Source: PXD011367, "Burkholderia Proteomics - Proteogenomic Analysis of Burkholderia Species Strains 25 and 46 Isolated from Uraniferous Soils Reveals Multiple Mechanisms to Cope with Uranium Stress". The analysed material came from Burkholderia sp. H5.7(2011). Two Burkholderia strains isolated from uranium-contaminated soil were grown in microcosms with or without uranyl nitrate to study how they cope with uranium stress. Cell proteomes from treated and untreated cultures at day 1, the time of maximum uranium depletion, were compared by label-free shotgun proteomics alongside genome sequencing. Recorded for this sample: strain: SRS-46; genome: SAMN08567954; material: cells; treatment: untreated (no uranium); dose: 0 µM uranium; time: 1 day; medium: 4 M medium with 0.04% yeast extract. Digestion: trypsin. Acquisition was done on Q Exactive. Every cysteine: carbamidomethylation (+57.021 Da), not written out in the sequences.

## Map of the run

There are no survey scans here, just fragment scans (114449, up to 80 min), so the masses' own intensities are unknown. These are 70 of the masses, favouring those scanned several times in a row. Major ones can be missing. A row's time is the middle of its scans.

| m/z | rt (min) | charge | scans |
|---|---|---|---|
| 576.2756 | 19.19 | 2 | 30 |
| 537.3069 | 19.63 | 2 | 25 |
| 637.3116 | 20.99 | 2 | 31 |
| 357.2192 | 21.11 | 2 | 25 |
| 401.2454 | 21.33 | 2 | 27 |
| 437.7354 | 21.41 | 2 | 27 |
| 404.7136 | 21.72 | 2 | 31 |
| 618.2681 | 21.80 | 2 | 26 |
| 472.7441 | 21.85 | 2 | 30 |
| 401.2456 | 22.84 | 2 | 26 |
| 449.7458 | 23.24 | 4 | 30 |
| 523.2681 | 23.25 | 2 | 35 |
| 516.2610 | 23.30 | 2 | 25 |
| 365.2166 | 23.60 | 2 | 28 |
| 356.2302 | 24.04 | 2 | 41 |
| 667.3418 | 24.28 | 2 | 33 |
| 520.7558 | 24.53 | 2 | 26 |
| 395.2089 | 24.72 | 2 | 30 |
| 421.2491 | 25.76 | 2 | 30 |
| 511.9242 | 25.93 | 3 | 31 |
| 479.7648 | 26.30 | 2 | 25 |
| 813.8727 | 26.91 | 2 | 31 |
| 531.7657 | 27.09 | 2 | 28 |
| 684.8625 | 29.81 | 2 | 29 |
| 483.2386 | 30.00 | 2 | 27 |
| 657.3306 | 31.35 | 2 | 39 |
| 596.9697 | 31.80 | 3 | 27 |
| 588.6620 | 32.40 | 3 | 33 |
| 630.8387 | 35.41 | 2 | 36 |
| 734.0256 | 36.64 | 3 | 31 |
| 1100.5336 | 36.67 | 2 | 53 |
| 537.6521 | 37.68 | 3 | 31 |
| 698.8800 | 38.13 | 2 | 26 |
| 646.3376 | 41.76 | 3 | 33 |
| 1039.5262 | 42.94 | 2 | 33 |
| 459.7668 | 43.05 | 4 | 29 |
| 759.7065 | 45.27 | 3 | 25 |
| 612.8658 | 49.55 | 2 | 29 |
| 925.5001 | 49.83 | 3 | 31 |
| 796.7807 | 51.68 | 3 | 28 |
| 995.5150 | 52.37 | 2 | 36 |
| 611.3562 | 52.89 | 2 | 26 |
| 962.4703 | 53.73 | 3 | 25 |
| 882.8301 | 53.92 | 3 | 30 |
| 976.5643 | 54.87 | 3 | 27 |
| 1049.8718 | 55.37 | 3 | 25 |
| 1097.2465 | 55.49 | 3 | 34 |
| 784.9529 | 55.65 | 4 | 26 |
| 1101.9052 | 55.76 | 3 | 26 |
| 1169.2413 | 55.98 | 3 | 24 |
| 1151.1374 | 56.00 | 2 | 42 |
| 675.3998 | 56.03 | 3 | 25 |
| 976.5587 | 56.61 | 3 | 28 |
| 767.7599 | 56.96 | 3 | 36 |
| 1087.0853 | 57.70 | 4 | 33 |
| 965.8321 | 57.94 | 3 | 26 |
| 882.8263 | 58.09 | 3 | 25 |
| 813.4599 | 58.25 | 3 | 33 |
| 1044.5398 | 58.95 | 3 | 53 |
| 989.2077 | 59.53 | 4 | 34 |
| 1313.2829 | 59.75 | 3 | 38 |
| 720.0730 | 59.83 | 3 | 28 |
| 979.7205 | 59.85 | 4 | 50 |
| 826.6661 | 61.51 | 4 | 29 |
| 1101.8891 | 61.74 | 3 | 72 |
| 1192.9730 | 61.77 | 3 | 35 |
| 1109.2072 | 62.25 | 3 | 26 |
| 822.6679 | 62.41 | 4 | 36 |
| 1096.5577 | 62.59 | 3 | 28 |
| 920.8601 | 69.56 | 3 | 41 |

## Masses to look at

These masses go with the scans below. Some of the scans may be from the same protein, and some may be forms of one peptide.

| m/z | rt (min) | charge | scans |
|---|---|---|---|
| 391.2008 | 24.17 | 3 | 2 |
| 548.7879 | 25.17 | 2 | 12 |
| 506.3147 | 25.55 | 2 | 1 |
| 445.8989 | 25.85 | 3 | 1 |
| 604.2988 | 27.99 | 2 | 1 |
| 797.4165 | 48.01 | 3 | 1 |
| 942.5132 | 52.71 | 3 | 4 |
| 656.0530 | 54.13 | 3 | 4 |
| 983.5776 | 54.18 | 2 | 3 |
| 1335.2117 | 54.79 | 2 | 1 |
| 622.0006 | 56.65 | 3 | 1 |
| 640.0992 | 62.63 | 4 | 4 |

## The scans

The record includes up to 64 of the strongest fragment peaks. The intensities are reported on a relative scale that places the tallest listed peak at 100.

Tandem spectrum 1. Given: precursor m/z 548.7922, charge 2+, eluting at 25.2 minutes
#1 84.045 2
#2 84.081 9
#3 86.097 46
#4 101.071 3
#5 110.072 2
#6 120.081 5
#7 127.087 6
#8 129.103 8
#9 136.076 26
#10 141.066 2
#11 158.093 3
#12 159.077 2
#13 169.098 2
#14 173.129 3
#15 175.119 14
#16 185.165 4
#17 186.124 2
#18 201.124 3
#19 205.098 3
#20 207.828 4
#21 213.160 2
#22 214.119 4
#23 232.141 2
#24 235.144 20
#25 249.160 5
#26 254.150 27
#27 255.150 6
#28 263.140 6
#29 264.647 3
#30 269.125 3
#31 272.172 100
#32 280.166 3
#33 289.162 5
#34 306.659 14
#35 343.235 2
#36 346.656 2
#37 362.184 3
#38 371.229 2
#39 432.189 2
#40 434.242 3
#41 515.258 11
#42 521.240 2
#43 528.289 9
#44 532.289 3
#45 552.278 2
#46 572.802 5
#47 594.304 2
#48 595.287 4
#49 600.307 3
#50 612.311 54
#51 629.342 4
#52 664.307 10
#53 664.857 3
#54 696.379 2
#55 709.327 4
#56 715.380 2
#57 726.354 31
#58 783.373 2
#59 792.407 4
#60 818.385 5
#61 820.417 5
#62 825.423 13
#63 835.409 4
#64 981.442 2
Ranking:
1. ASIVNPPEGGR (confident, 99%)
From: Fumarate hydratase class I (WJ53_13530, A0AB73G0U6, Burkholderia ubonensis)
Identified fragments:
#1 84.045 2 [imm E-H2O]
#2 84.081 9 [unknown]
#3 86.097 46 [imm L/I]
#4 101.071 3 [unknown]
#5 110.072 2 [unknown]
#6 120.081 5 [unknown]
#7 127.087 6 [unknown]
#8 129.103 8 [unknown]
#9 136.076 26 [unknown]
#10 141.066 2 [b_2-H2O]
#11 158.093 3 [y_1-NH3]
#12 159.077 2 [b_2]
#13 169.098 2 [unknown]
#14 173.129 3 [int SI-CO]
#15 175.119 14 [y_1]
#16 185.165 4 [int IV-CO]
#17 186.124 2 [int VN-CO]
#18 201.124 3 [int SI]
#19 205.098 3 [unknown]
#20 207.828 4 [unknown]
#21 213.160 2 [int IV]
#22 214.119 4 [int VN]
#23 232.141 2 [y_2]
#24 235.144 20 [unknown]
#25 249.160 5 [unknown]
#26 254.150 27 [b_3-H2O]
#27 255.150 6 [unknown]
#28 263.140 6 [unknown]
#29 264.647 3 [unknown]
#30 269.125 3 [unknown]
#31 272.172 100 [unknown]
#32 280.166 3 [unknown]
#33 289.162 5 [y_3]
#34 306.659 14 [y_6^2]
#35 343.235 2 [a_4]
#36 346.656 2 [unknown]
#37 362.184 3 [unknown]
#38 371.229 2 [b_4]
#39 432.189 2 [unknown]
#40 434.242 3 [unknown]
#41 515.258 11 [y_5]
#42 521.240 2 [unknown]
#43 528.289 9 [unknown]
#44 532.289 3 [unknown]
#45 552.278 2 [unknown]
#46 572.802 5 [unknown]
#47 594.304 2 [y_6-H2O]
#48 595.287 4 [y_6-NH3]
#49 600.307 3 [unknown]
#50 612.311 54 [y_6]
#51 629.342 4 [unknown]
#52 664.307 10 [unknown]
#53 664.857 3 [unknown]
#54 696.379 2 [unknown]
#55 709.327 4 [y_7-NH3]
#56 715.380 2 [unknown]
#57 726.354 31 [y_7]
#58 783.373 2 [unknown]
#59 792.407 4 [unknown]
#60 818.385 5 [unknown]
#61 820.417 5 [unknown]
#62 825.423 13 [y_8]
#63 835.409 4 [unknown]
#64 981.442 2 [unknown]

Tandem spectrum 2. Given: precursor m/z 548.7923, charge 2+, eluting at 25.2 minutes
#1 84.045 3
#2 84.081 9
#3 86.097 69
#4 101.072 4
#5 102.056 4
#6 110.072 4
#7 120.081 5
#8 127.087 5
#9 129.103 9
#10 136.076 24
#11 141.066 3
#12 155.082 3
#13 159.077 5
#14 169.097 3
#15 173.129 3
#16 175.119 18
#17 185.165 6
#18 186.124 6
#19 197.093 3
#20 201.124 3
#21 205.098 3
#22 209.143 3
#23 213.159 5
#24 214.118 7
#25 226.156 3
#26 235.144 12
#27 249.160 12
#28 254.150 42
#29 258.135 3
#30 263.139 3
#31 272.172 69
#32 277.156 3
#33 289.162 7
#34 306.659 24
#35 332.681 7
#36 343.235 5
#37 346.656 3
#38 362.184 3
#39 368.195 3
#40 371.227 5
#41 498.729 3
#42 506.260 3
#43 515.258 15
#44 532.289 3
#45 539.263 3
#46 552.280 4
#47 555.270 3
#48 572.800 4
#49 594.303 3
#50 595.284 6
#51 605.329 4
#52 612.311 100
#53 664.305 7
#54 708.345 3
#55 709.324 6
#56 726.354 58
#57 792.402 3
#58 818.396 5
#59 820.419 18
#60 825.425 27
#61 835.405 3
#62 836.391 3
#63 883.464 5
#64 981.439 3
The same precursor as scan 1 and at about the same time. Shared peaks include scan 1's b_4, y_1, y_3, y_5, y_6, y_6^2, y_7 and y_8.
Ranking:
1. ASIVNPPEGGR (confident, 99%)
From: Fumarate hydratase class I (WJ53_13530, A0AB73G0U6, Burkholderia ubonensis)
Identified fragments:
#1 84.045 3 [imm E-H2O]
#2 84.081 9 [unknown]
#3 86.097 69 [imm L/I]
#4 101.072 4 [unknown]
#5 102.056 4 [imm E]
#6 110.072 4 [unknown]
#7 120.081 5 [unknown]
#8 127.087 5 [unknown]
#9 129.103 9 [unknown]
#10 136.076 24 [unknown]
#11 141.066 3 [b_2-H2O]
#12 155.082 3 [unknown]
#13 159.077 5 [b_2]
#14 169.097 3 [unknown]
#15 173.129 3 [int SI-CO]
#16 175.119 18 [y_1]
#17 185.165 6 [int IV-CO]
#18 186.124 6 [int VN-CO]
#19 197.093 3 [unknown]
#20 201.124 3 [int SI]
#21 205.098 3 [unknown]
#22 209.143 3 [unknown]
#23 213.159 5 [int IV]
#24 214.118 7 [int VN]
#25 226.156 3 [unknown]
#26 235.144 12 [unknown]
#27 249.160 12 [unknown]
#28 254.150 42 [b_3-H2O]
#29 258.135 3 [y_5^2]
#30 263.139 3 [unknown]
#31 272.172 69 [unknown]
#32 277.156 3 [unknown]
#33 289.162 7 [y_3]
#34 306.659 24 [y_6^2]
#35 332.681 7 [unknown]
#36 343.235 5 [a_4]
#37 346.656 3 [unknown]
#38 362.184 3 [unknown]
#39 368.195 3 [unknown]
#40 371.227 5 [b_4]
#41 498.729 3 [unknown]
#42 506.260 3 [unknown]
#43 515.258 15 [y_5]
#44 532.289 3 [unknown]
#45 539.263 3 [unknown]
#46 552.280 4 [unknown]
#47 555.270 3 [unknown]
#48 572.800 4 [unknown]
#49 594.303 3 [y_6-H2O]
#50 595.284 6 [y_6-NH3]
#51 605.329 4 [unknown]
#52 612.311 100 [y_6]
#53 664.305 7 [unknown]
#54 708.345 3 [y_7-H2O]
#55 709.324 6 [y_7-NH3]
#56 726.354 58 [y_7]
#57 792.402 3 [unknown]
#58 818.396 5 [unknown]
#59 820.419 18 [unknown]
#60 825.425 27 [y_8]
#61 835.405 3 [unknown]
#62 836.391 3 [unknown]
#63 883.464 5 [unknown]
#64 981.439 3 [unknown]

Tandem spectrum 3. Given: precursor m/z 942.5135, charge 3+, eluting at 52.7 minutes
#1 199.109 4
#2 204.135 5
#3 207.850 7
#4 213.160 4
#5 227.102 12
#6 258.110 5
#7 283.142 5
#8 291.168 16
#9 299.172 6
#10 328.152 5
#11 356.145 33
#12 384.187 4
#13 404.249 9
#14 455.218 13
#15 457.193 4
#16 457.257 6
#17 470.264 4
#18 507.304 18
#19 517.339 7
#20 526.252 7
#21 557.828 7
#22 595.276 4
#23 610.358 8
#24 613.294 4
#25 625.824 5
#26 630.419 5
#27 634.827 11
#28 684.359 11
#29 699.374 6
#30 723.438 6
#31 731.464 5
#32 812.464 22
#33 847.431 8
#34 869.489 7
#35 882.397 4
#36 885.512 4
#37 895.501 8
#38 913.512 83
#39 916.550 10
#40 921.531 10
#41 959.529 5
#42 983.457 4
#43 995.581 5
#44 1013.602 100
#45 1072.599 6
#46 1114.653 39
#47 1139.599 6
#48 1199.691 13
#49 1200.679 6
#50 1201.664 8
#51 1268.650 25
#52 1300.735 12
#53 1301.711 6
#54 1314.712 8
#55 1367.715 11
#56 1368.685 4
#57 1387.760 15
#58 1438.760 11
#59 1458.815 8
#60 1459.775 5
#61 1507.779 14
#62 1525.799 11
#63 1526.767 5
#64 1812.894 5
Ranking:
1. RVDLNTLTPEEVASWTPGQTLLLSGK (confident, 99%)
From: Fumarate hydratase class I (WJ53_13530, A0AB73G0U6, Burkholderia ubonensis)
Identified fragments:
#1 199.109 4 [int TP]
#2 204.135 5 [y_2]
#3 207.850 7 [unknown]
#4 213.160 4 [unknown]
#5 227.102 12 [int PE]
#6 258.110 5 [unknown]
#7 283.142 5 [int PGQ]
#8 291.168 16 [y_3]
#9 299.172 6 [unknown]
#10 328.152 5 [int TPE]
#11 356.145 33 [int PEE]
#12 384.187 4 [int TPGQ]
#13 404.249 9 [y_4]
#14 455.218 13 [int PEEV]
#15 457.193 4 [int TPEE]
#16 457.257 6 [b_8^2]
#17 470.264 4 [unknown]
#18 507.304 18 [y_10^2]
#19 517.339 7 [y_5]
#20 526.252 7 [int PEEVA]
#21 557.828 7 [y_11^2]
#22 595.276 4 [unknown]
#23 610.358 8 [int PGQTLL]
#24 613.294 4 [unknown]
#25 625.824 5 [b_11-H2O^2]
#26 630.419 5 [y_6]
#27 634.827 11 [b_11^2]
#28 684.359 11 [b_12^2]
#29 699.374 6 [b_6]
#30 723.438 6 [unknown]
#31 731.464 5 [y_7]
#32 812.464 22 [b_7]
#33 847.431 8 [b_15-H2O^2]
#34 869.489 7 [unknown]
#35 882.397 4 [unknown]
#36 885.512 4 [a_8]
#37 895.501 8 [b_8-H2O]
#38 913.512 83 [b_8]
#39 916.550 10 [y_9]
#40 921.531 10 [unknown]
#41 959.529 5 [unknown]
#42 983.457 4 [unknown]
#43 995.581 5 [y_10-H2O]
#44 1013.602 100 [y_10]
#45 1072.599 6 [unknown]
#46 1114.653 39 [y_11]
#47 1139.599 6 [b_10]
#48 1199.691 13 [unknown]
#49 1200.679 6 [unknown]
#50 1201.664 8 [unknown]
#51 1268.650 25 [b_11]
#52 1300.735 12 [y_12]
#53 1301.711 6 [unknown]
#54 1314.712 8 [unknown]
#55 1367.715 11 [b_12]
#56 1368.685 4 [unknown]
#57 1387.760 15 [y_13]
#58 1438.760 11 [b_13]
#59 1458.815 8 [y_14]
#60 1459.775 5 [unknown]
#61 1507.779 14 [b_14-H2O]
#62 1525.799 11 [b_14]
#63 1526.767 5 [unknown]
#64 1812.894 5 [b_16]

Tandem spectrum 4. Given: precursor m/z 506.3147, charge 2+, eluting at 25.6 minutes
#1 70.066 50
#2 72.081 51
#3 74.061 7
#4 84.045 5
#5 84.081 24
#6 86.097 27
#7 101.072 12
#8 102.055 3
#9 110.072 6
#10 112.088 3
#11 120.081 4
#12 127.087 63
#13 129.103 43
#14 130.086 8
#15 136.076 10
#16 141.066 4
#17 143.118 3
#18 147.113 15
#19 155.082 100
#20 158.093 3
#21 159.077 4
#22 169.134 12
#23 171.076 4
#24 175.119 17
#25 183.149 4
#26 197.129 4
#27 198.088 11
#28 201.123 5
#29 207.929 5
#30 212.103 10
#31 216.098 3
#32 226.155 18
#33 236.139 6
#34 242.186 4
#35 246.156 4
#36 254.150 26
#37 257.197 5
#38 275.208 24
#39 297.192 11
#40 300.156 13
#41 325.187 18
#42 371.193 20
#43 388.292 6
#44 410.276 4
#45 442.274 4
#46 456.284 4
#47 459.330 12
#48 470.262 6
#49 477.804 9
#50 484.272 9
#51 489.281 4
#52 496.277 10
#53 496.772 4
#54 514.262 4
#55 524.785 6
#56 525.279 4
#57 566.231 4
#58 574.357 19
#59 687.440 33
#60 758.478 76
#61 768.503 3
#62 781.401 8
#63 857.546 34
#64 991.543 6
Ranking:
1. GPVAIDAIKK (confident, 99%)
From: Fumarate hydratase class I (WJ53_13530, A0AB73G0U6, Burkholderia ubonensis)
Identified fragments:
#1 70.066 50 [imm P]
#2 72.081 51 [imm V]
#3 74.061 7 [unknown]
#4 84.045 5 [unknown]
#5 84.081 24 [imm K-NH3]
#6 86.097 27 [imm L/I]
#7 101.072 12 [unknown]
#8 102.055 3 [unknown]
#9 110.072 6 [unknown]
#10 112.088 3 [unknown]
#11 120.081 4 [unknown]
#12 127.087 63 [a_2]
#13 129.103 43 [y_1-H2O]
#14 130.086 8 [y_1-NH3]
#15 136.076 10 [unknown]
#16 141.066 4 [unknown]
#17 143.118 3 [unknown]
#18 147.113 15 [y_1]
#19 155.082 100 [b_2]
#20 158.093 3 [unknown]
#21 159.077 4 [unknown]
#22 169.134 12 [int PV-CO]
#23 171.076 4 [unknown]
#24 175.119 17 [unknown]
#25 183.149 4 [unknown]
#26 197.129 4 [int PV]
#27 198.088 11 [unknown]
#28 201.123 5 [unknown]
#29 207.929 5 [unknown]
#30 212.103 10 [unknown]
#31 216.098 3 [unknown]
#32 226.155 18 [a_3]
#33 236.139 6 [b_3-H2O]
#34 242.186 4 [int IK]
#35 246.156 4 [unknown]
#36 254.150 26 [b_3]
#37 257.197 5 [y_2-H2O]
#38 275.208 24 [y_2]
#39 297.192 11 [a_4]
#40 300.156 13 [int AID]
#41 325.187 18 [b_4]
#42 371.193 20 [int AIDA]
#43 388.292 6 [y_3]
#44 410.276 4 [unknown]
#45 442.274 4 [unknown]
#46 456.284 4 [unknown]
#47 459.330 12 [y_4]
#48 470.262 6 [unknown]
#49 477.804 9 [y_9^2]
#50 484.272 9 [unknown]
#51 489.281 4 [unknown]
#52 496.277 10 [int PVAID]
#53 496.772 4 [unknown]
#54 514.262 4 [unknown]
#55 524.785 6 [unknown]
#56 525.279 4 [unknown]
#57 566.231 4 [unknown]
#58 574.357 19 [y_5]
#59 687.440 33 [y_6]
#60 758.478 76 [y_7]
#61 768.503 3 [unknown]
#62 781.401 8 [unknown]
#63 857.546 34 [y_8]
#64 991.543 6 [unknown]

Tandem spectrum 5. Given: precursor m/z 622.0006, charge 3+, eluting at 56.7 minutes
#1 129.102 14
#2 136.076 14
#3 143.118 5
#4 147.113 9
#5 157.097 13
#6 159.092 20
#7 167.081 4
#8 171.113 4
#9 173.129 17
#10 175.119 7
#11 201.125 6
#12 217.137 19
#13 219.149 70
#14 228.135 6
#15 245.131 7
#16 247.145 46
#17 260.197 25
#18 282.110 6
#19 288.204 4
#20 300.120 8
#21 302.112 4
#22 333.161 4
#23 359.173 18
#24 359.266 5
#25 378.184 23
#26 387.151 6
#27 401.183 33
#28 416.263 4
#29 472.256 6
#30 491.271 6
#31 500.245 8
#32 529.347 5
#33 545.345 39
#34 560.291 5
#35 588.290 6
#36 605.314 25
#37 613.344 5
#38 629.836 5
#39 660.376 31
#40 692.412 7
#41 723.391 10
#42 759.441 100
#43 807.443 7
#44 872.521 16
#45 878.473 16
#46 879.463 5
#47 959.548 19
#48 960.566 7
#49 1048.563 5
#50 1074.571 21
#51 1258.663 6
Ranking:
1. FVMLNPSDSIVDWVLK at M+1 (confident, 99%)
From: Fumarate hydratase class I (WJ53_13530, A0AB73G0U6, Burkholderia ubonensis)
Identified fragments:
#1 129.102 14 [y_1-H2O]
#2 136.076 14 [unknown]
#3 143.118 5 [unknown]
#4 147.113 9 [y_1]
#5 157.097 13 [unknown]
#6 159.092 20 [imm W]
#7 167.081 4 [unknown]
#8 171.113 4 [unknown]
#9 173.129 17 [int SI-CO]
#10 175.119 7 [unknown]
#11 201.125 6 [int SI]
#12 217.137 19 [int ML-CO]
#13 219.149 70 [a_2]
#14 228.135 6 [int LN]
#15 245.131 7 [int ML]
#16 247.145 46 [b_2]
#17 260.197 25 [y_2]
#18 282.110 6 [int PSD-H2O]
#19 288.204 4 [unknown]
#20 300.120 8 [int PSD]
#21 302.112 4 [int DW]
#22 333.161 4 [unknown]
#23 359.173 18 [int MLN]
#24 359.266 5 [y_3]
#25 378.184 23 [b_3]
#26 387.151 6 [int PSDS]
#27 401.183 33 [int VDW]
#28 416.263 4 [unknown]
#29 472.256 6 [unknown]
#30 491.271 6 [b_4]
#31 500.245 8 [unknown]
#32 529.347 5 [unknown]
#33 545.345 39 [y_4]
#34 560.291 5 [unknown]
#35 588.290 6 [b_5-NH3]
#36 605.314 25 [b_5]
#37 613.344 5 [unknown]
#38 629.836 5 [y_11^2]
#39 660.376 31 [y_5]
#40 692.412 7 [unknown]
#41 723.391 10 [unknown]
#42 759.441 100 [y_6]
#43 807.443 7 [unknown]
#44 872.521 16 [y_7]
#45 878.473 16 [unknown]
#46 879.463 5 [unknown]
#47 959.548 19 [y_8]
#48 960.566 7 [unknown]
#49 1048.563 5 [unknown]
#50 1074.571 21 [y_9]
#51 1258.663 6 [y_11]

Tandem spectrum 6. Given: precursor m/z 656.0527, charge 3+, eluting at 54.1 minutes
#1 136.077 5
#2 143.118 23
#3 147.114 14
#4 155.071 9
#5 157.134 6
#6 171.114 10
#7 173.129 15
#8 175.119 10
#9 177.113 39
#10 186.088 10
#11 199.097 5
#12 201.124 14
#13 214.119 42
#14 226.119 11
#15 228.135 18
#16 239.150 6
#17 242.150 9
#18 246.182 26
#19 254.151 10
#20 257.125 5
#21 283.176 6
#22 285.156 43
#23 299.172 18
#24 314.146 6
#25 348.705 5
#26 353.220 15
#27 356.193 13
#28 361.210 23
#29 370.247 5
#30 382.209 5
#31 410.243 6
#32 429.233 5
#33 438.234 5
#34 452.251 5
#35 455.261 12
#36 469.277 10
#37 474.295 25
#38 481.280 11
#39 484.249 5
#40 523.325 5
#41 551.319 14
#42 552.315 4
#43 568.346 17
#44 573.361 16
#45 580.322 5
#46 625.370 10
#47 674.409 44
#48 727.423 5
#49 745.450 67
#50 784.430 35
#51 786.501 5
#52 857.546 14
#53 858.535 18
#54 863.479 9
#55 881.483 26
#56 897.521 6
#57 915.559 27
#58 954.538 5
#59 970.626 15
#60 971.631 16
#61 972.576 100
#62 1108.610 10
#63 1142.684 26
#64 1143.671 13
Ranking:
1. VNALGIGAQGLGGLATVLDVK (confident, 99%)
From: Fumarate hydratase class I (WJ53_13530, A0AB73G0U6, Burkholderia ubonensis)
Identified fragments:
#1 136.077 5 [unknown]
#2 143.118 23 [int LG-CO]
#3 147.114 14 [y_1]
#4 155.071 9 [unknown]
#5 157.134 6 [unknown]
#6 171.114 10 [int LG]
#7 173.129 15 [int TV-CO]
#8 175.119 10 [unknown]
#9 177.113 39 [unknown]
#10 186.088 10 [int NA]
#11 199.097 5 [unknown]
#12 201.124 14 [int TV]
#13 214.119 42 [b_2]
#14 226.119 11 [unknown]
#15 228.135 18 [int GIG]
#16 239.150 6 [unknown]
#17 242.150 9 [int ALG]
#18 246.182 26 [y_2]
#19 254.151 10 [unknown]
#20 257.125 5 [int GAQ]
#21 283.176 6 [unknown]
#22 285.156 43 [b_3]
#23 299.172 18 [int NAL]
#24 314.146 6 [int GAQG]
#25 348.705 5 [unknown]
#26 353.220 15 [unknown]
#27 356.193 13 [int NALG]
#28 361.210 23 [y_3]
#29 370.247 5 [unknown]
#30 382.209 5 [unknown]
#31 410.243 6 [unknown]
#32 429.233 5 [int TVLD]
#33 438.234 5 [b_5-NH3]
#34 452.251 5 [unknown]
#35 455.261 12 [b_5]
#36 469.277 10 [unknown]
#37 474.295 25 [y_4]
#38 481.280 11 [unknown]
#39 484.249 5 [unknown]
#40 523.325 5 [unknown]
#41 551.319 14 [b_6-NH3]
#42 552.315 4 [unknown]
#43 568.346 17 [b_6]
#44 573.361 16 [y_5]
#45 580.322 5 [unknown]
#46 625.370 10 [b_7]
#47 674.409 44 [y_6]
#48 727.423 5 [unknown]
#49 745.450 67 [y_7]
#50 784.430 35 [unknown]
#51 786.501 5 [unknown]
#52 857.546 14 [unknown]
#53 858.535 18 [y_8]
#54 863.479 9 [b_10-H2O]
#55 881.483 26 [b_10]
#56 897.521 6 [unknown]
#57 915.559 27 [y_9]
#58 954.538 5 [unknown]
#59 970.626 15 [unknown]
#60 971.631 16 [unknown]
#61 972.576 100 [y_10]
#62 1108.610 10 [b_13]
#63 1142.684 26 [y_12]
#64 1143.671 13 [unknown]

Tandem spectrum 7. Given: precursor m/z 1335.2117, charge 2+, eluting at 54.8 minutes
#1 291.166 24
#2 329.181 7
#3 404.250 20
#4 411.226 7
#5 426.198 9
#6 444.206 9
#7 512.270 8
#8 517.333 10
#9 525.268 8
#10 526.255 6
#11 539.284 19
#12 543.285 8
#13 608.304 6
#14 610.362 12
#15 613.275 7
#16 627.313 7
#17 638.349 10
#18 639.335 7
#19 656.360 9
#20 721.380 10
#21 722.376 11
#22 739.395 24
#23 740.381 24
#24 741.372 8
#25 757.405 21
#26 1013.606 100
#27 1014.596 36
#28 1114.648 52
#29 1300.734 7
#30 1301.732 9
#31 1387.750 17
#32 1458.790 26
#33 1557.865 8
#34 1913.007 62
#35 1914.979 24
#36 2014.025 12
Compared with scan 3, this peptide measures about 156.11 Da lighter. Recurring here: that scan's y_3, y_4, y_5, y_10, y_11, y_12, y_13 and y_14. Moved by the same mass: scan 3's b_7 to 656.360 (b_6 here), b_8 to 757.405 (b_7 here).
Ranking:
1. VDLNTLTPEEVASWTPGQTLLLSGK (confident, 99%)
From: Fumarate hydratase class I (WJ53_13530, A0AB73G0U6, Burkholderia ubonensis)
Identified fragments:
#1 291.166 24 [y_3]
#2 329.181 7 [int LNT]
#3 404.250 20 [y_4]
#4 411.226 7 [unknown]
#5 426.198 9 [unknown]
#6 444.206 9 [int DLNT]
#7 512.270 8 [unknown]
#8 517.333 10 [y_5]
#9 525.268 8 [b_5-H2O]
#10 526.255 6 [b_5-NH3]
#11 539.284 19 [unknown]
#12 543.285 8 [b_5]
#13 608.304 6 [unknown]
#14 610.362 12 [unknown]
#15 613.275 7 [unknown]
#16 627.313 7 [unknown]
#17 638.349 10 [b_6-H2O]
#18 639.335 7 [b_6-NH3]
#19 656.360 9 [b_6]
#20 721.380 10 [y_14-NH3^2]
#21 722.376 11 [unknown]
#22 739.395 24 [b_7-H2O]
#23 740.381 24 [b_7-NH3]
#24 741.372 8 [unknown]
#25 757.405 21 [b_7]
#26 1013.606 100 [y_10]
#27 1014.596 36 [unknown]
#28 1114.648 52 [y_11]
#29 1300.734 7 [y_12]
#30 1301.732 9 [y_12 M+1]
#31 1387.750 17 [y_13]
#32 1458.790 26 [y_14]
#33 1557.865 8 [y_15]
#34 1913.007 62 [y_18]
#35 1914.979 24 [unknown]
#36 2014.025 12 [y_19]

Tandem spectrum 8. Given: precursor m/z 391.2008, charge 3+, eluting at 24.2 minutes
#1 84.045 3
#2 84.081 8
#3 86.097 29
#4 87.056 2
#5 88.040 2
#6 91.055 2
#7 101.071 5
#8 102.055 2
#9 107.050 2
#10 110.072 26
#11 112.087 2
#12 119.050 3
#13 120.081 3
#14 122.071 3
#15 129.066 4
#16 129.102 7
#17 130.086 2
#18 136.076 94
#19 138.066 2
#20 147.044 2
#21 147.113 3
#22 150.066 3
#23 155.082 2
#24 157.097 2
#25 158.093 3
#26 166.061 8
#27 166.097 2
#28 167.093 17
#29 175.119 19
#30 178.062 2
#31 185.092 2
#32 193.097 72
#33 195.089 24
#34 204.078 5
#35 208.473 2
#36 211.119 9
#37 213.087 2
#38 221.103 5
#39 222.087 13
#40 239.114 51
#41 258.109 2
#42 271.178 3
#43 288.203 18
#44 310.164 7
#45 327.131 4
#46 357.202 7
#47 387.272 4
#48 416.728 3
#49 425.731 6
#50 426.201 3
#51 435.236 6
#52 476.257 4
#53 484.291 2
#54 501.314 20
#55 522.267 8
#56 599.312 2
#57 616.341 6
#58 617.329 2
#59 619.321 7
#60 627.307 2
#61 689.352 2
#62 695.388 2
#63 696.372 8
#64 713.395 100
Ranking:
1. GYTHPDNVLR (confident, 99%)
From: Fumarate hydratase class I (WJ53_13530, A0AB73G0U6, Burkholderia ubonensis)
Identified fragments:
#1 84.045 3 [unknown]
#2 84.081 8 [unknown]
#3 86.097 29 [imm L/I]
#4 87.056 2 [imm N]
#5 88.040 2 [imm D]
#6 91.055 2 [unknown]
#7 101.071 5 [unknown]
#8 102.055 2 [unknown]
#9 107.050 2 [unknown]
#10 110.072 26 [imm H]
#11 112.087 2 [imm R-NH3]
#12 119.050 3 [unknown]
#13 120.081 3 [unknown]
#14 122.071 3 [unknown]
#15 129.066 4 [unknown]
#16 129.102 7 [unknown]
#17 130.086 2 [unknown]
#18 136.076 94 [imm Y]
#19 138.066 2 [unknown]
#20 147.044 2 [unknown]
#21 147.113 3 [unknown]
#22 150.066 3 [unknown]
#23 155.082 2 [unknown]
#24 157.097 2 [unknown]
#25 158.093 3 [y_1-NH3]
#26 166.061 8 [unknown]
#27 166.097 2 [unknown]
#28 167.093 17 [unknown]
#29 175.119 19 [y_1]
#30 178.062 2 [unknown]
#31 185.092 2 [int PD-CO]
#32 193.097 72 [a_2]
#33 195.089 24 [unknown]
#34 204.078 5 [unknown]
#35 208.473 2 [unknown]
#36 211.119 9 [int TH-CO]
#37 213.087 2 [int PD]
#38 221.103 5 [int TH-H2O]
#39 222.087 13 [unknown]
#40 239.114 51 [int TH]
#41 258.109 2 [unknown]
#42 271.178 3 [y_2-NH3]
#43 288.203 18 [y_2]
#44 310.164 7 [unknown]
#45 327.131 4 [int PDN]
#46 357.202 7 [y_6^2]
#47 387.272 4 [y_3]
#48 416.728 3 [y_7-H2O^2]
#49 425.731 6 [y_7^2]
#50 426.201 3 [int PDNV]
#51 435.236 6 [unknown]
#52 476.257 4 [y_8^2]
#53 484.291 2 [y_4-NH3]
#54 501.314 20 [y_4]
#55 522.267 8 [unknown]
#56 599.312 2 [y_5-NH3]
#57 616.341 6 [y_5]
#58 617.329 2 [unknown]
#59 619.321 7 [unknown]
#60 627.307 2 [unknown]
#61 689.352 2 [unknown]
#62 695.388 2 [y_6-H2O]
#63 696.372 8 [y_6-NH3]
#64 713.395 100 [y_6]

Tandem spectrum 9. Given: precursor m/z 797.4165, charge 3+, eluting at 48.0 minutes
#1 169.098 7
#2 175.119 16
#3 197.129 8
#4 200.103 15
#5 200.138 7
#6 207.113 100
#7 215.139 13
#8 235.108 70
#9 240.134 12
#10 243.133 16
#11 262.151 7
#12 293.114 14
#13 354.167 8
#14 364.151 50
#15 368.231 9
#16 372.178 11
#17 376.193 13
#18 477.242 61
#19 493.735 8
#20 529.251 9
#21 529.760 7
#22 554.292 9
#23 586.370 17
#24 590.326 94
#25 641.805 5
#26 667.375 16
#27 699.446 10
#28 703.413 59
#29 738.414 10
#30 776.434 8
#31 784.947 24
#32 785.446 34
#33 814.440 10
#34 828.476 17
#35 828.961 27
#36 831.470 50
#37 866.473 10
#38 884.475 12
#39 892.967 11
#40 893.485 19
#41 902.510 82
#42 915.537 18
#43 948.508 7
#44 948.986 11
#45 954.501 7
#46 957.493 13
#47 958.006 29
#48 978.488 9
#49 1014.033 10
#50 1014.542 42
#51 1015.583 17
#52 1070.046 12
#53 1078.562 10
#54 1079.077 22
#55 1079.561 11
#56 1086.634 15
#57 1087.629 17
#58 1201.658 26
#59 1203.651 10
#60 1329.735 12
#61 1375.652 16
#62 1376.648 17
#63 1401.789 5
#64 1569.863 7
Ranking:
1. AYELEESPAAKDAIAQILTNSR (confident, 99%)
From: Fumarate hydratase class I (WJ53_13530, A0AB73G0U6, Burkholderia ubonensis)
Identified fragments:
#1 169.098 7 [int PA]
#2 175.119 16 [y_1]
#3 197.129 8 [int LT-H2O]
#4 200.103 15 [int AQ]
#5 200.138 7 [int AK]
#6 207.113 100 [a_2]
#7 215.139 13 [int LT]
#8 235.108 70 [b_2]
#9 240.134 12 [int PAA]
#10 243.133 16 [int EL]
#11 262.151 7 [y_2]
#12 293.114 14 [int YE]
#13 354.167 8 [int ELE-H2O]
#14 364.151 50 [b_3]
#15 368.231 9 [int PAAK]
#16 372.178 11 [int ELE]
#17 376.193 13 [y_3]
#18 477.242 61 [b_4]
#19 493.735 8 [unknown]
#20 529.251 9 [unknown]
#21 529.760 7 [unknown]
#22 554.292 9 [int PAAKDA]
#23 586.370 17 [unknown]
#24 590.326 94 [y_5]
#25 641.805 5 [unknown]
#26 667.375 16 [unknown]
#27 699.446 10 [unknown]
#28 703.413 59 [y_6]
#29 738.414 10 [unknown]
#30 776.434 8 [y_15-NH3^2]
#31 784.947 24 [y_15^2]
#32 785.446 34 [y_15^2 M+1]
#33 814.440 10 [y_7-NH3]
#34 828.476 17 [unknown]
#35 828.961 27 [unknown]
#36 831.470 50 [y_7]
#37 866.473 10 [unknown]
#38 884.475 12 [y_17-NH3^2]
#39 892.967 11 [y_17^2]
#40 893.485 19 [unknown]
#41 902.510 82 [y_8]
#42 915.537 18 [unknown]
#43 948.508 7 [b_18-H2O^2]
#44 948.986 11 [b_18-NH3^2]
#45 954.501 7 [unknown]
#46 957.493 13 [b_18^2]
#47 958.006 29 [unknown]
#48 978.488 9 [unknown]
#49 1014.033 10 [y_19^2]
#50 1014.542 42 [unknown]
#51 1015.583 17 [y_9]
#52 1070.046 12 [y_20-NH3^2]
#53 1078.562 10 [y_20^2]
#54 1079.077 22 [unknown]
#55 1079.561 11 [unknown]
#56 1086.634 15 [y_10]
#57 1087.629 17 [y_10 M+1]
#58 1201.658 26 [y_11]
#59 1203.651 10 [unknown]
#60 1329.735 12 [y_12]
#61 1375.652 16 [b_13]
#62 1376.648 17 [b_13 M+1]
#63 1401.789 5 [unknown]
#64 1569.863 7 [unknown]

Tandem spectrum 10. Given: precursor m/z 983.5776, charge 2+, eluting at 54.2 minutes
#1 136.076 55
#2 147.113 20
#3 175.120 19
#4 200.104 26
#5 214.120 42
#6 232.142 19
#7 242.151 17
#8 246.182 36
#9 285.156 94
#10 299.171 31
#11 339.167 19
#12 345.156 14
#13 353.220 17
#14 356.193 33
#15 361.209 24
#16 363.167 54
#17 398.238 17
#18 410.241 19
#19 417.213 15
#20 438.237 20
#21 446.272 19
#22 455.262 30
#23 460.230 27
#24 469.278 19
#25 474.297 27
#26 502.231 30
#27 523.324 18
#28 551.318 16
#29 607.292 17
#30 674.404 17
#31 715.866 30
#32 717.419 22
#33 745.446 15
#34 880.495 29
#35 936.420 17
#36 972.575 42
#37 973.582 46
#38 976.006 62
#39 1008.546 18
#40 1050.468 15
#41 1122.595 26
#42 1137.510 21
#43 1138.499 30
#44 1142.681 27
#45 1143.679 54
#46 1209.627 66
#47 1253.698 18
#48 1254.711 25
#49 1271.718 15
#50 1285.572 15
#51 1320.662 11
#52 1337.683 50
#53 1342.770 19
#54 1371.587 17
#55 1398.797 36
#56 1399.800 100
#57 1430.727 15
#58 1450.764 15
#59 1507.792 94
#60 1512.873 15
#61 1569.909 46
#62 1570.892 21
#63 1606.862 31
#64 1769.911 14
Same neutral mass as scan 6, in a different charge state and at about the same time. Recurring here: scan 6's y_1, y_2, y_3, y_4, y_6, y_7, y_10 and y_12.
Ranking:
1. VNALGIGAQGLGGLATVLDVK (confident, 99%)
From: Fumarate hydratase class I (WJ53_13530, A0AB73G0U6, Burkholderia ubonensis)
Identified fragments:
#1 136.076 55 [unknown]
#2 147.113 20 [y_1]
#3 175.120 19 [unknown]
#4 200.104 26 [unknown]
#5 214.120 42 [b_2]
#6 232.142 19 [unknown]
#7 242.151 17 [int ALG]
#8 246.182 36 [y_2]
#9 285.156 94 [b_3]
#10 299.171 31 [int NAL]
#11 339.167 19 [unknown]
#12 345.156 14 [unknown]
#13 353.220 17 [unknown]
#14 356.193 33 [int NALG]
#15 361.209 24 [y_3]
#16 363.167 54 [unknown]
#17 398.238 17 [b_4]
#18 410.241 19 [unknown]
#19 417.213 15 [unknown]
#20 438.237 20 [b_5-NH3]
#21 446.272 19 [unknown]
#22 455.262 30 [b_5]
#23 460.230 27 [unknown]
#24 469.278 19 [unknown]
#25 474.297 27 [y_4]
#26 502.231 30 [unknown]
#27 523.324 18 [unknown]
#28 551.318 16 [b_6-NH3]
#29 607.292 17 [unknown]
#30 674.404 17 [y_6]
#31 715.866 30 [unknown]
#32 717.419 22 [unknown]
#33 745.446 15 [y_7]
#34 880.495 29 [unknown]
#35 936.420 17 [unknown]
#36 972.575 42 [y_10]
#37 973.582 46 [y_10 M+1]
#38 976.006 62 [unknown]
#39 1008.546 18 [unknown]
#40 1050.468 15 [unknown]
#41 1122.595 26 [unknown]
#42 1137.510 21 [unknown]
#43 1138.499 30 [unknown]
#44 1142.681 27 [y_12]
#45 1143.679 54 [unknown]
#46 1209.627 66 [unknown]
#47 1253.698 18 [unknown]
#48 1254.711 25 [unknown]
#49 1271.718 15 [unknown]
#50 1285.572 15 [unknown]
#51 1320.662 11 [unknown]
#52 1337.683 50 [unknown]
#53 1342.770 19 [unknown]
#54 1371.587 17 [unknown]
#55 1398.797 36 [y_15]
#56 1399.800 100 [unknown]
#57 1430.727 15 [unknown]
#58 1450.764 15 [unknown]
#59 1507.792 94 [unknown]
#60 1512.873 15 [unknown]
#61 1569.909 46 [unknown]
#62 1570.892 21 [unknown]
#63 1606.862 31 [unknown]
#64 1769.911 14 [unknown]

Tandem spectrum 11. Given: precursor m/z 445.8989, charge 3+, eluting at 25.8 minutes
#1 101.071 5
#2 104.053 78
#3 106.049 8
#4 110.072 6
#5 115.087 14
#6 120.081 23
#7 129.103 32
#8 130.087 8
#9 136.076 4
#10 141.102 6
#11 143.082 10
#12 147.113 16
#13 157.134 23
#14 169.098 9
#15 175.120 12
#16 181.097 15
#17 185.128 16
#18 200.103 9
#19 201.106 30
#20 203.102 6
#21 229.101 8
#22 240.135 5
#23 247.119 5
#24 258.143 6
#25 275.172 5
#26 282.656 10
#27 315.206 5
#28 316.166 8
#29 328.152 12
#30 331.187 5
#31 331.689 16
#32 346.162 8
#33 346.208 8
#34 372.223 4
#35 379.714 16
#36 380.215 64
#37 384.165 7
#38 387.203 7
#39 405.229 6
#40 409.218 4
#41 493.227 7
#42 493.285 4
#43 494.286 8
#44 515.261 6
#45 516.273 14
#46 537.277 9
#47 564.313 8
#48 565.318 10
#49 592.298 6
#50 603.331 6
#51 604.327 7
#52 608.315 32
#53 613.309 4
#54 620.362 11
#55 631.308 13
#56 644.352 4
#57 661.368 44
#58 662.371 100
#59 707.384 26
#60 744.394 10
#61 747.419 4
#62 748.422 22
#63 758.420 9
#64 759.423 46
Ranking:
1. HAHFVLDGSGPAK (probable, 90%)
From: Fumarate hydratase class I (WJ53_13530, A0AB73G0U6, Burkholderia ubonensis)
Identified fragments:
#1 101.071 5 [unknown]
#2 104.053 78 [unknown]
#3 106.049 8 [unknown]
#4 110.072 6 [imm H]
#5 115.087 14 [unknown]
#6 120.081 23 [imm F]
#7 129.103 32 [y_1-H2O]
#8 130.087 8 [y_1-NH3]
#9 136.076 4 [unknown]
#10 141.102 6 [unknown]
#11 143.082 10 [unknown]
#12 147.113 16 [y_1]
#13 157.134 23 [unknown]
#14 169.098 9 [unknown]
#15 175.120 12 [unknown]
#16 181.097 15 [unknown]
#17 185.128 16 [unknown]
#18 200.103 9 [unknown]
#19 201.106 30 [unknown]
#20 203.102 6 [unknown]
#21 229.101 8 [unknown]
#22 240.135 5 [unknown]
#23 247.119 5 [b_4^2]
#24 258.143 6 [unknown]
#25 275.172 5 [unknown]
#26 282.656 10 [unknown]
#27 315.206 5 [y_3]
#28 316.166 8 [unknown]
#29 328.152 12 [b_3-H2O]
#30 331.187 5 [unknown]
#31 331.689 16 [unknown]
#32 346.162 8 [b_3]
#33 346.208 8 [unknown]
#34 372.223 4 [y_4]
#35 379.714 16 [unknown]
#36 380.215 64 [unknown]
#37 384.165 7 [unknown]
#38 387.203 7 [unknown]
#39 405.229 6 [unknown]
#40 409.218 4 [unknown]
#41 493.227 7 [b_4]
#42 493.285 4 [unknown]
#43 494.286 8 [unknown]
#44 515.261 6 [unknown]
#45 516.273 14 [y_6]
#46 537.277 9 [unknown]
#47 564.313 8 [unknown]
#48 565.318 10 [unknown]
#49 592.298 6 [b_5]
#50 603.331 6 [unknown]
#51 604.327 7 [unknown]
#52 608.315 32 [unknown]
#53 613.309 4 [unknown]
#54 620.362 11 [unknown]
#55 631.308 13 [y_7]
#56 644.352 4 [unknown]
#57 661.368 44 [unknown]
#58 662.371 100 [unknown]
#59 707.384 26 [unknown]
#60 744.394 10 [y_8]
#61 747.419 4 [unknown]
#62 748.422 22 [unknown]
#63 758.420 9 [unknown]
#64 759.423 46 [unknown]

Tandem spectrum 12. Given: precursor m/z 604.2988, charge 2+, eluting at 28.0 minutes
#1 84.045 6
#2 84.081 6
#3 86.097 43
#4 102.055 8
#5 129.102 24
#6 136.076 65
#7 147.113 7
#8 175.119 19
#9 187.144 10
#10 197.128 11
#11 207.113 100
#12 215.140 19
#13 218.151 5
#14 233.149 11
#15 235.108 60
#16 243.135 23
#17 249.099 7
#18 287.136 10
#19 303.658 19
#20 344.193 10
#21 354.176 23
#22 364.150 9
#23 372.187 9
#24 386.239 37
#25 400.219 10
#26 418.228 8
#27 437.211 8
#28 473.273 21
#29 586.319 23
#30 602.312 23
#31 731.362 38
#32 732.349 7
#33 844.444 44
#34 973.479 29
Ranking:
1. AYELEESPAAK (confident, 99%)
From: Fumarate hydratase class I (WJ53_13530, A0AB73G0U6, Burkholderia ubonensis)
Identified fragments:
#1 84.045 6 [imm E-H2O]
#2 84.081 6 [imm K-NH3]
#3 86.097 43 [imm L/I]
#4 102.055 8 [imm E]
#5 129.102 24 [y_1-H2O]
#6 136.076 65 [imm Y]
#7 147.113 7 [y_1]
#8 175.119 19 [unknown]
#9 187.144 10 [unknown]
#10 197.128 11 [unknown]
#11 207.113 100 [a_2]
#12 215.140 19 [int EL-CO]
#13 218.151 5 [y_2]
#14 233.149 11 [unknown]
#15 235.108 60 [b_2]
#16 243.135 23 [int EL]
#17 249.099 7 [unknown]
#18 287.136 10 [unknown]
#19 303.658 19 [unknown]
#20 344.193 10 [unknown]
#21 354.176 23 [unknown]
#22 364.150 9 [b_3]
#23 372.187 9 [unknown]
#24 386.239 37 [y_4]
#25 400.219 10 [unknown]
#26 418.228 8 [unknown]
#27 437.211 8 [unknown]
#28 473.273 21 [y_5]
#29 586.319 23 [unknown]
#30 602.312 23 [y_6]
#31 731.362 38 [y_7]
#32 732.349 7 [unknown]
#33 844.444 44 [y_8]
#34 973.479 29 [y_9]

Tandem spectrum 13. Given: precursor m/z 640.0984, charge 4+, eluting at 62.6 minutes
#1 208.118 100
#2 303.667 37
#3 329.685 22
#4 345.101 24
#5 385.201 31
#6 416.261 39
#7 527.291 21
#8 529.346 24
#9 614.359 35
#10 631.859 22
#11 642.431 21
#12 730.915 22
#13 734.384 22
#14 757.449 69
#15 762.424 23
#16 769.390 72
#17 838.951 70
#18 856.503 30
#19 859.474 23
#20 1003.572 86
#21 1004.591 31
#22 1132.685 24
Ranking: no peptide assigned

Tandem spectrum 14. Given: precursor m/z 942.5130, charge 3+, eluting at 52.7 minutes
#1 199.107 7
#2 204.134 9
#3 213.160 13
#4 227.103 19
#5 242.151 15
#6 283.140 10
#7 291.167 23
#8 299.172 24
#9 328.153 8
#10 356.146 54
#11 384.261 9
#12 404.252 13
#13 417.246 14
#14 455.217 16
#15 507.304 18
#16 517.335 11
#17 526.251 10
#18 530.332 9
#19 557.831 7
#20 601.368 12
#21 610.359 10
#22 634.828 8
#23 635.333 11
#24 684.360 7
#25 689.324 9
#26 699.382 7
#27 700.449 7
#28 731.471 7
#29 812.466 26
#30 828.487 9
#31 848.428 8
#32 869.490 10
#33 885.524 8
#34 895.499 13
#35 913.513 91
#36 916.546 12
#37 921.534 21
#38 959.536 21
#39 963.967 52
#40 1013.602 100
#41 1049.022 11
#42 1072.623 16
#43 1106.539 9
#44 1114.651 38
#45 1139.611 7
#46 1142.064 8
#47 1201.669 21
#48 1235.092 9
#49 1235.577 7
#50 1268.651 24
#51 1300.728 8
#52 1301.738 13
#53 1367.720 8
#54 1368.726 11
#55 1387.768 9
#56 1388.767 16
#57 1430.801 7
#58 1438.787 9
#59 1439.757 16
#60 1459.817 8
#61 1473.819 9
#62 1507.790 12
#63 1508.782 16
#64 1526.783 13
The same precursor as scan 3 and at about the same time. The peaks in common include scan 3's y_7, y_9, y_10, y_10^2, y_11, y_11^2, y_12 and y_13.
Ranking:
1. RVDLNTLTPEEVASWTPGQTLLLSGK (confident, 99%)
From: Fumarate hydratase class I (WJ53_13530, A0AB73G0U6, Burkholderia ubonensis)
Identified fragments:
#1 199.107 7 [int TP]
#2 204.134 9 [y_2]
#3 213.160 13 [unknown]
#4 227.103 19 [int PE]
#5 242.151 15 [unknown]
#6 283.140 10 [int PGQ]
#7 291.167 23 [y_3]
#8 299.172 24 [unknown]
#9 328.153 8 [int TPE]
#10 356.146 54 [int PEE]
#11 384.261 9 [unknown]
#12 404.252 13 [y_4]
#13 417.246 14 [unknown]
#14 455.217 16 [int PEEV]
#15 507.304 18 [y_10^2]
#16 517.335 11 [y_5]
#17 526.251 10 [int PEEVA]
#18 530.332 9 [unknown]
#19 557.831 7 [y_11^2]
#20 601.368 12 [unknown]
#21 610.359 10 [int PGQTLL]
#22 634.828 8 [b_11^2]
#23 635.333 11 [b_11^2 M+1]
#24 684.360 7 [b_12^2]
#25 689.324 9 [unknown]
#26 699.382 7 [b_6]
#27 700.449 7 [unknown]
#28 731.471 7 [y_7]
#29 812.466 26 [b_7]
#30 828.487 9 [unknown]
#31 848.428 8 [unknown]
#32 869.490 10 [unknown]
#33 885.524 8 [unknown]
#34 895.499 13 [b_8-H2O]
#35 913.513 91 [b_8]
#36 916.546 12 [y_9]
#37 921.534 21 [unknown]
#38 959.536 21 [unknown]
#39 963.967 52 [unknown]
#40 1013.602 100 [y_10]
#41 1049.022 11 [unknown]
#42 1072.623 16 [unknown]
#43 1106.539 9 [unknown]
#44 1114.651 38 [y_11]
#45 1139.611 7 [b_10]
#46 1142.064 8 [unknown]
#47 1201.669 21 [unknown]
#48 1235.092 9 [unknown]
#49 1235.577 7 [unknown]
#50 1268.651 24 [b_11]
#51 1300.728 8 [y_12]
#52 1301.738 13 [unknown]
#53 1367.720 8 [b_12]
#54 1368.726 11 [b_12 M+1]
#55 1387.768 9 [y_13]
#56 1388.767 16 [unknown]
#57 1430.801 7 [unknown]
#58 1438.787 9 [unknown]
#59 1439.757 16 [unknown]
#60 1459.817 8 [unknown]
#61 1473.819 9 [unknown]
#62 1507.790 12 [b_14-H2O]
#63 1508.782 16 [b_14-H2O M+1]
#64 1526.783 13 [unknown]

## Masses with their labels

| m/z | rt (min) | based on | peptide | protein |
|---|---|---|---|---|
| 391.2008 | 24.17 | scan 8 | GYTHPDNVLR | Fumarate hydratase class I (A0AB73G0U6) |
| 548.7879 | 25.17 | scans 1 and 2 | ASIVNPPEGGR | Fumarate hydratase class I (A0AB73G0U6) |
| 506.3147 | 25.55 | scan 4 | GPVAIDAIKK | Fumarate hydratase class I (A0AB73G0U6) |
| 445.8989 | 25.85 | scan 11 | HAHFVLDGSGPAK | Fumarate hydratase class I (A0AB73G0U6) |
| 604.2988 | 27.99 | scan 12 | AYELEESPAAK | Fumarate hydratase class I (A0AB73G0U6) |
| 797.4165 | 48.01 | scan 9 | AYELEESPAAKDAIAQILTNSR | Fumarate hydratase class I (A0AB73G0U6) |
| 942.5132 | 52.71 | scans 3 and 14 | RVDLNTLTPEEVASWTPGQTLLLSGK | Fumarate hydratase class I (A0AB73G0U6) |
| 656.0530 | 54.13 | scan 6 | VNALGIGAQGLGGLATVLDVK | Fumarate hydratase class I (A0AB73G0U6) |
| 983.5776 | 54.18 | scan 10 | VNALGIGAQGLGGLATVLDVK | Fumarate hydratase class I (A0AB73G0U6) |
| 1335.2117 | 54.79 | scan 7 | VDLNTLTPEEVASWTPGQTLLLSGK | Fumarate hydratase class I (A0AB73G0U6) |
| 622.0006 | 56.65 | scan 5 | FVMLNPSDSIVDWVLK at M+1 | Fumarate hydratase class I (A0AB73G0U6) |
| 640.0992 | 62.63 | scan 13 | unknown | - |

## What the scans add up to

- Scans 1, 2, 3, 4, 5, 6, 7, 8, 9, 10, 11, 12 and 14: 10 peptides of Fumarate hydratase class I (WJ53_13530, A0AB73G0U6, Burkholderia ubonensis). These scans cover residues 35-56, 102-122, 160-175, 238-258, 282-294, 317-342 and 421-430 of its 507 residues.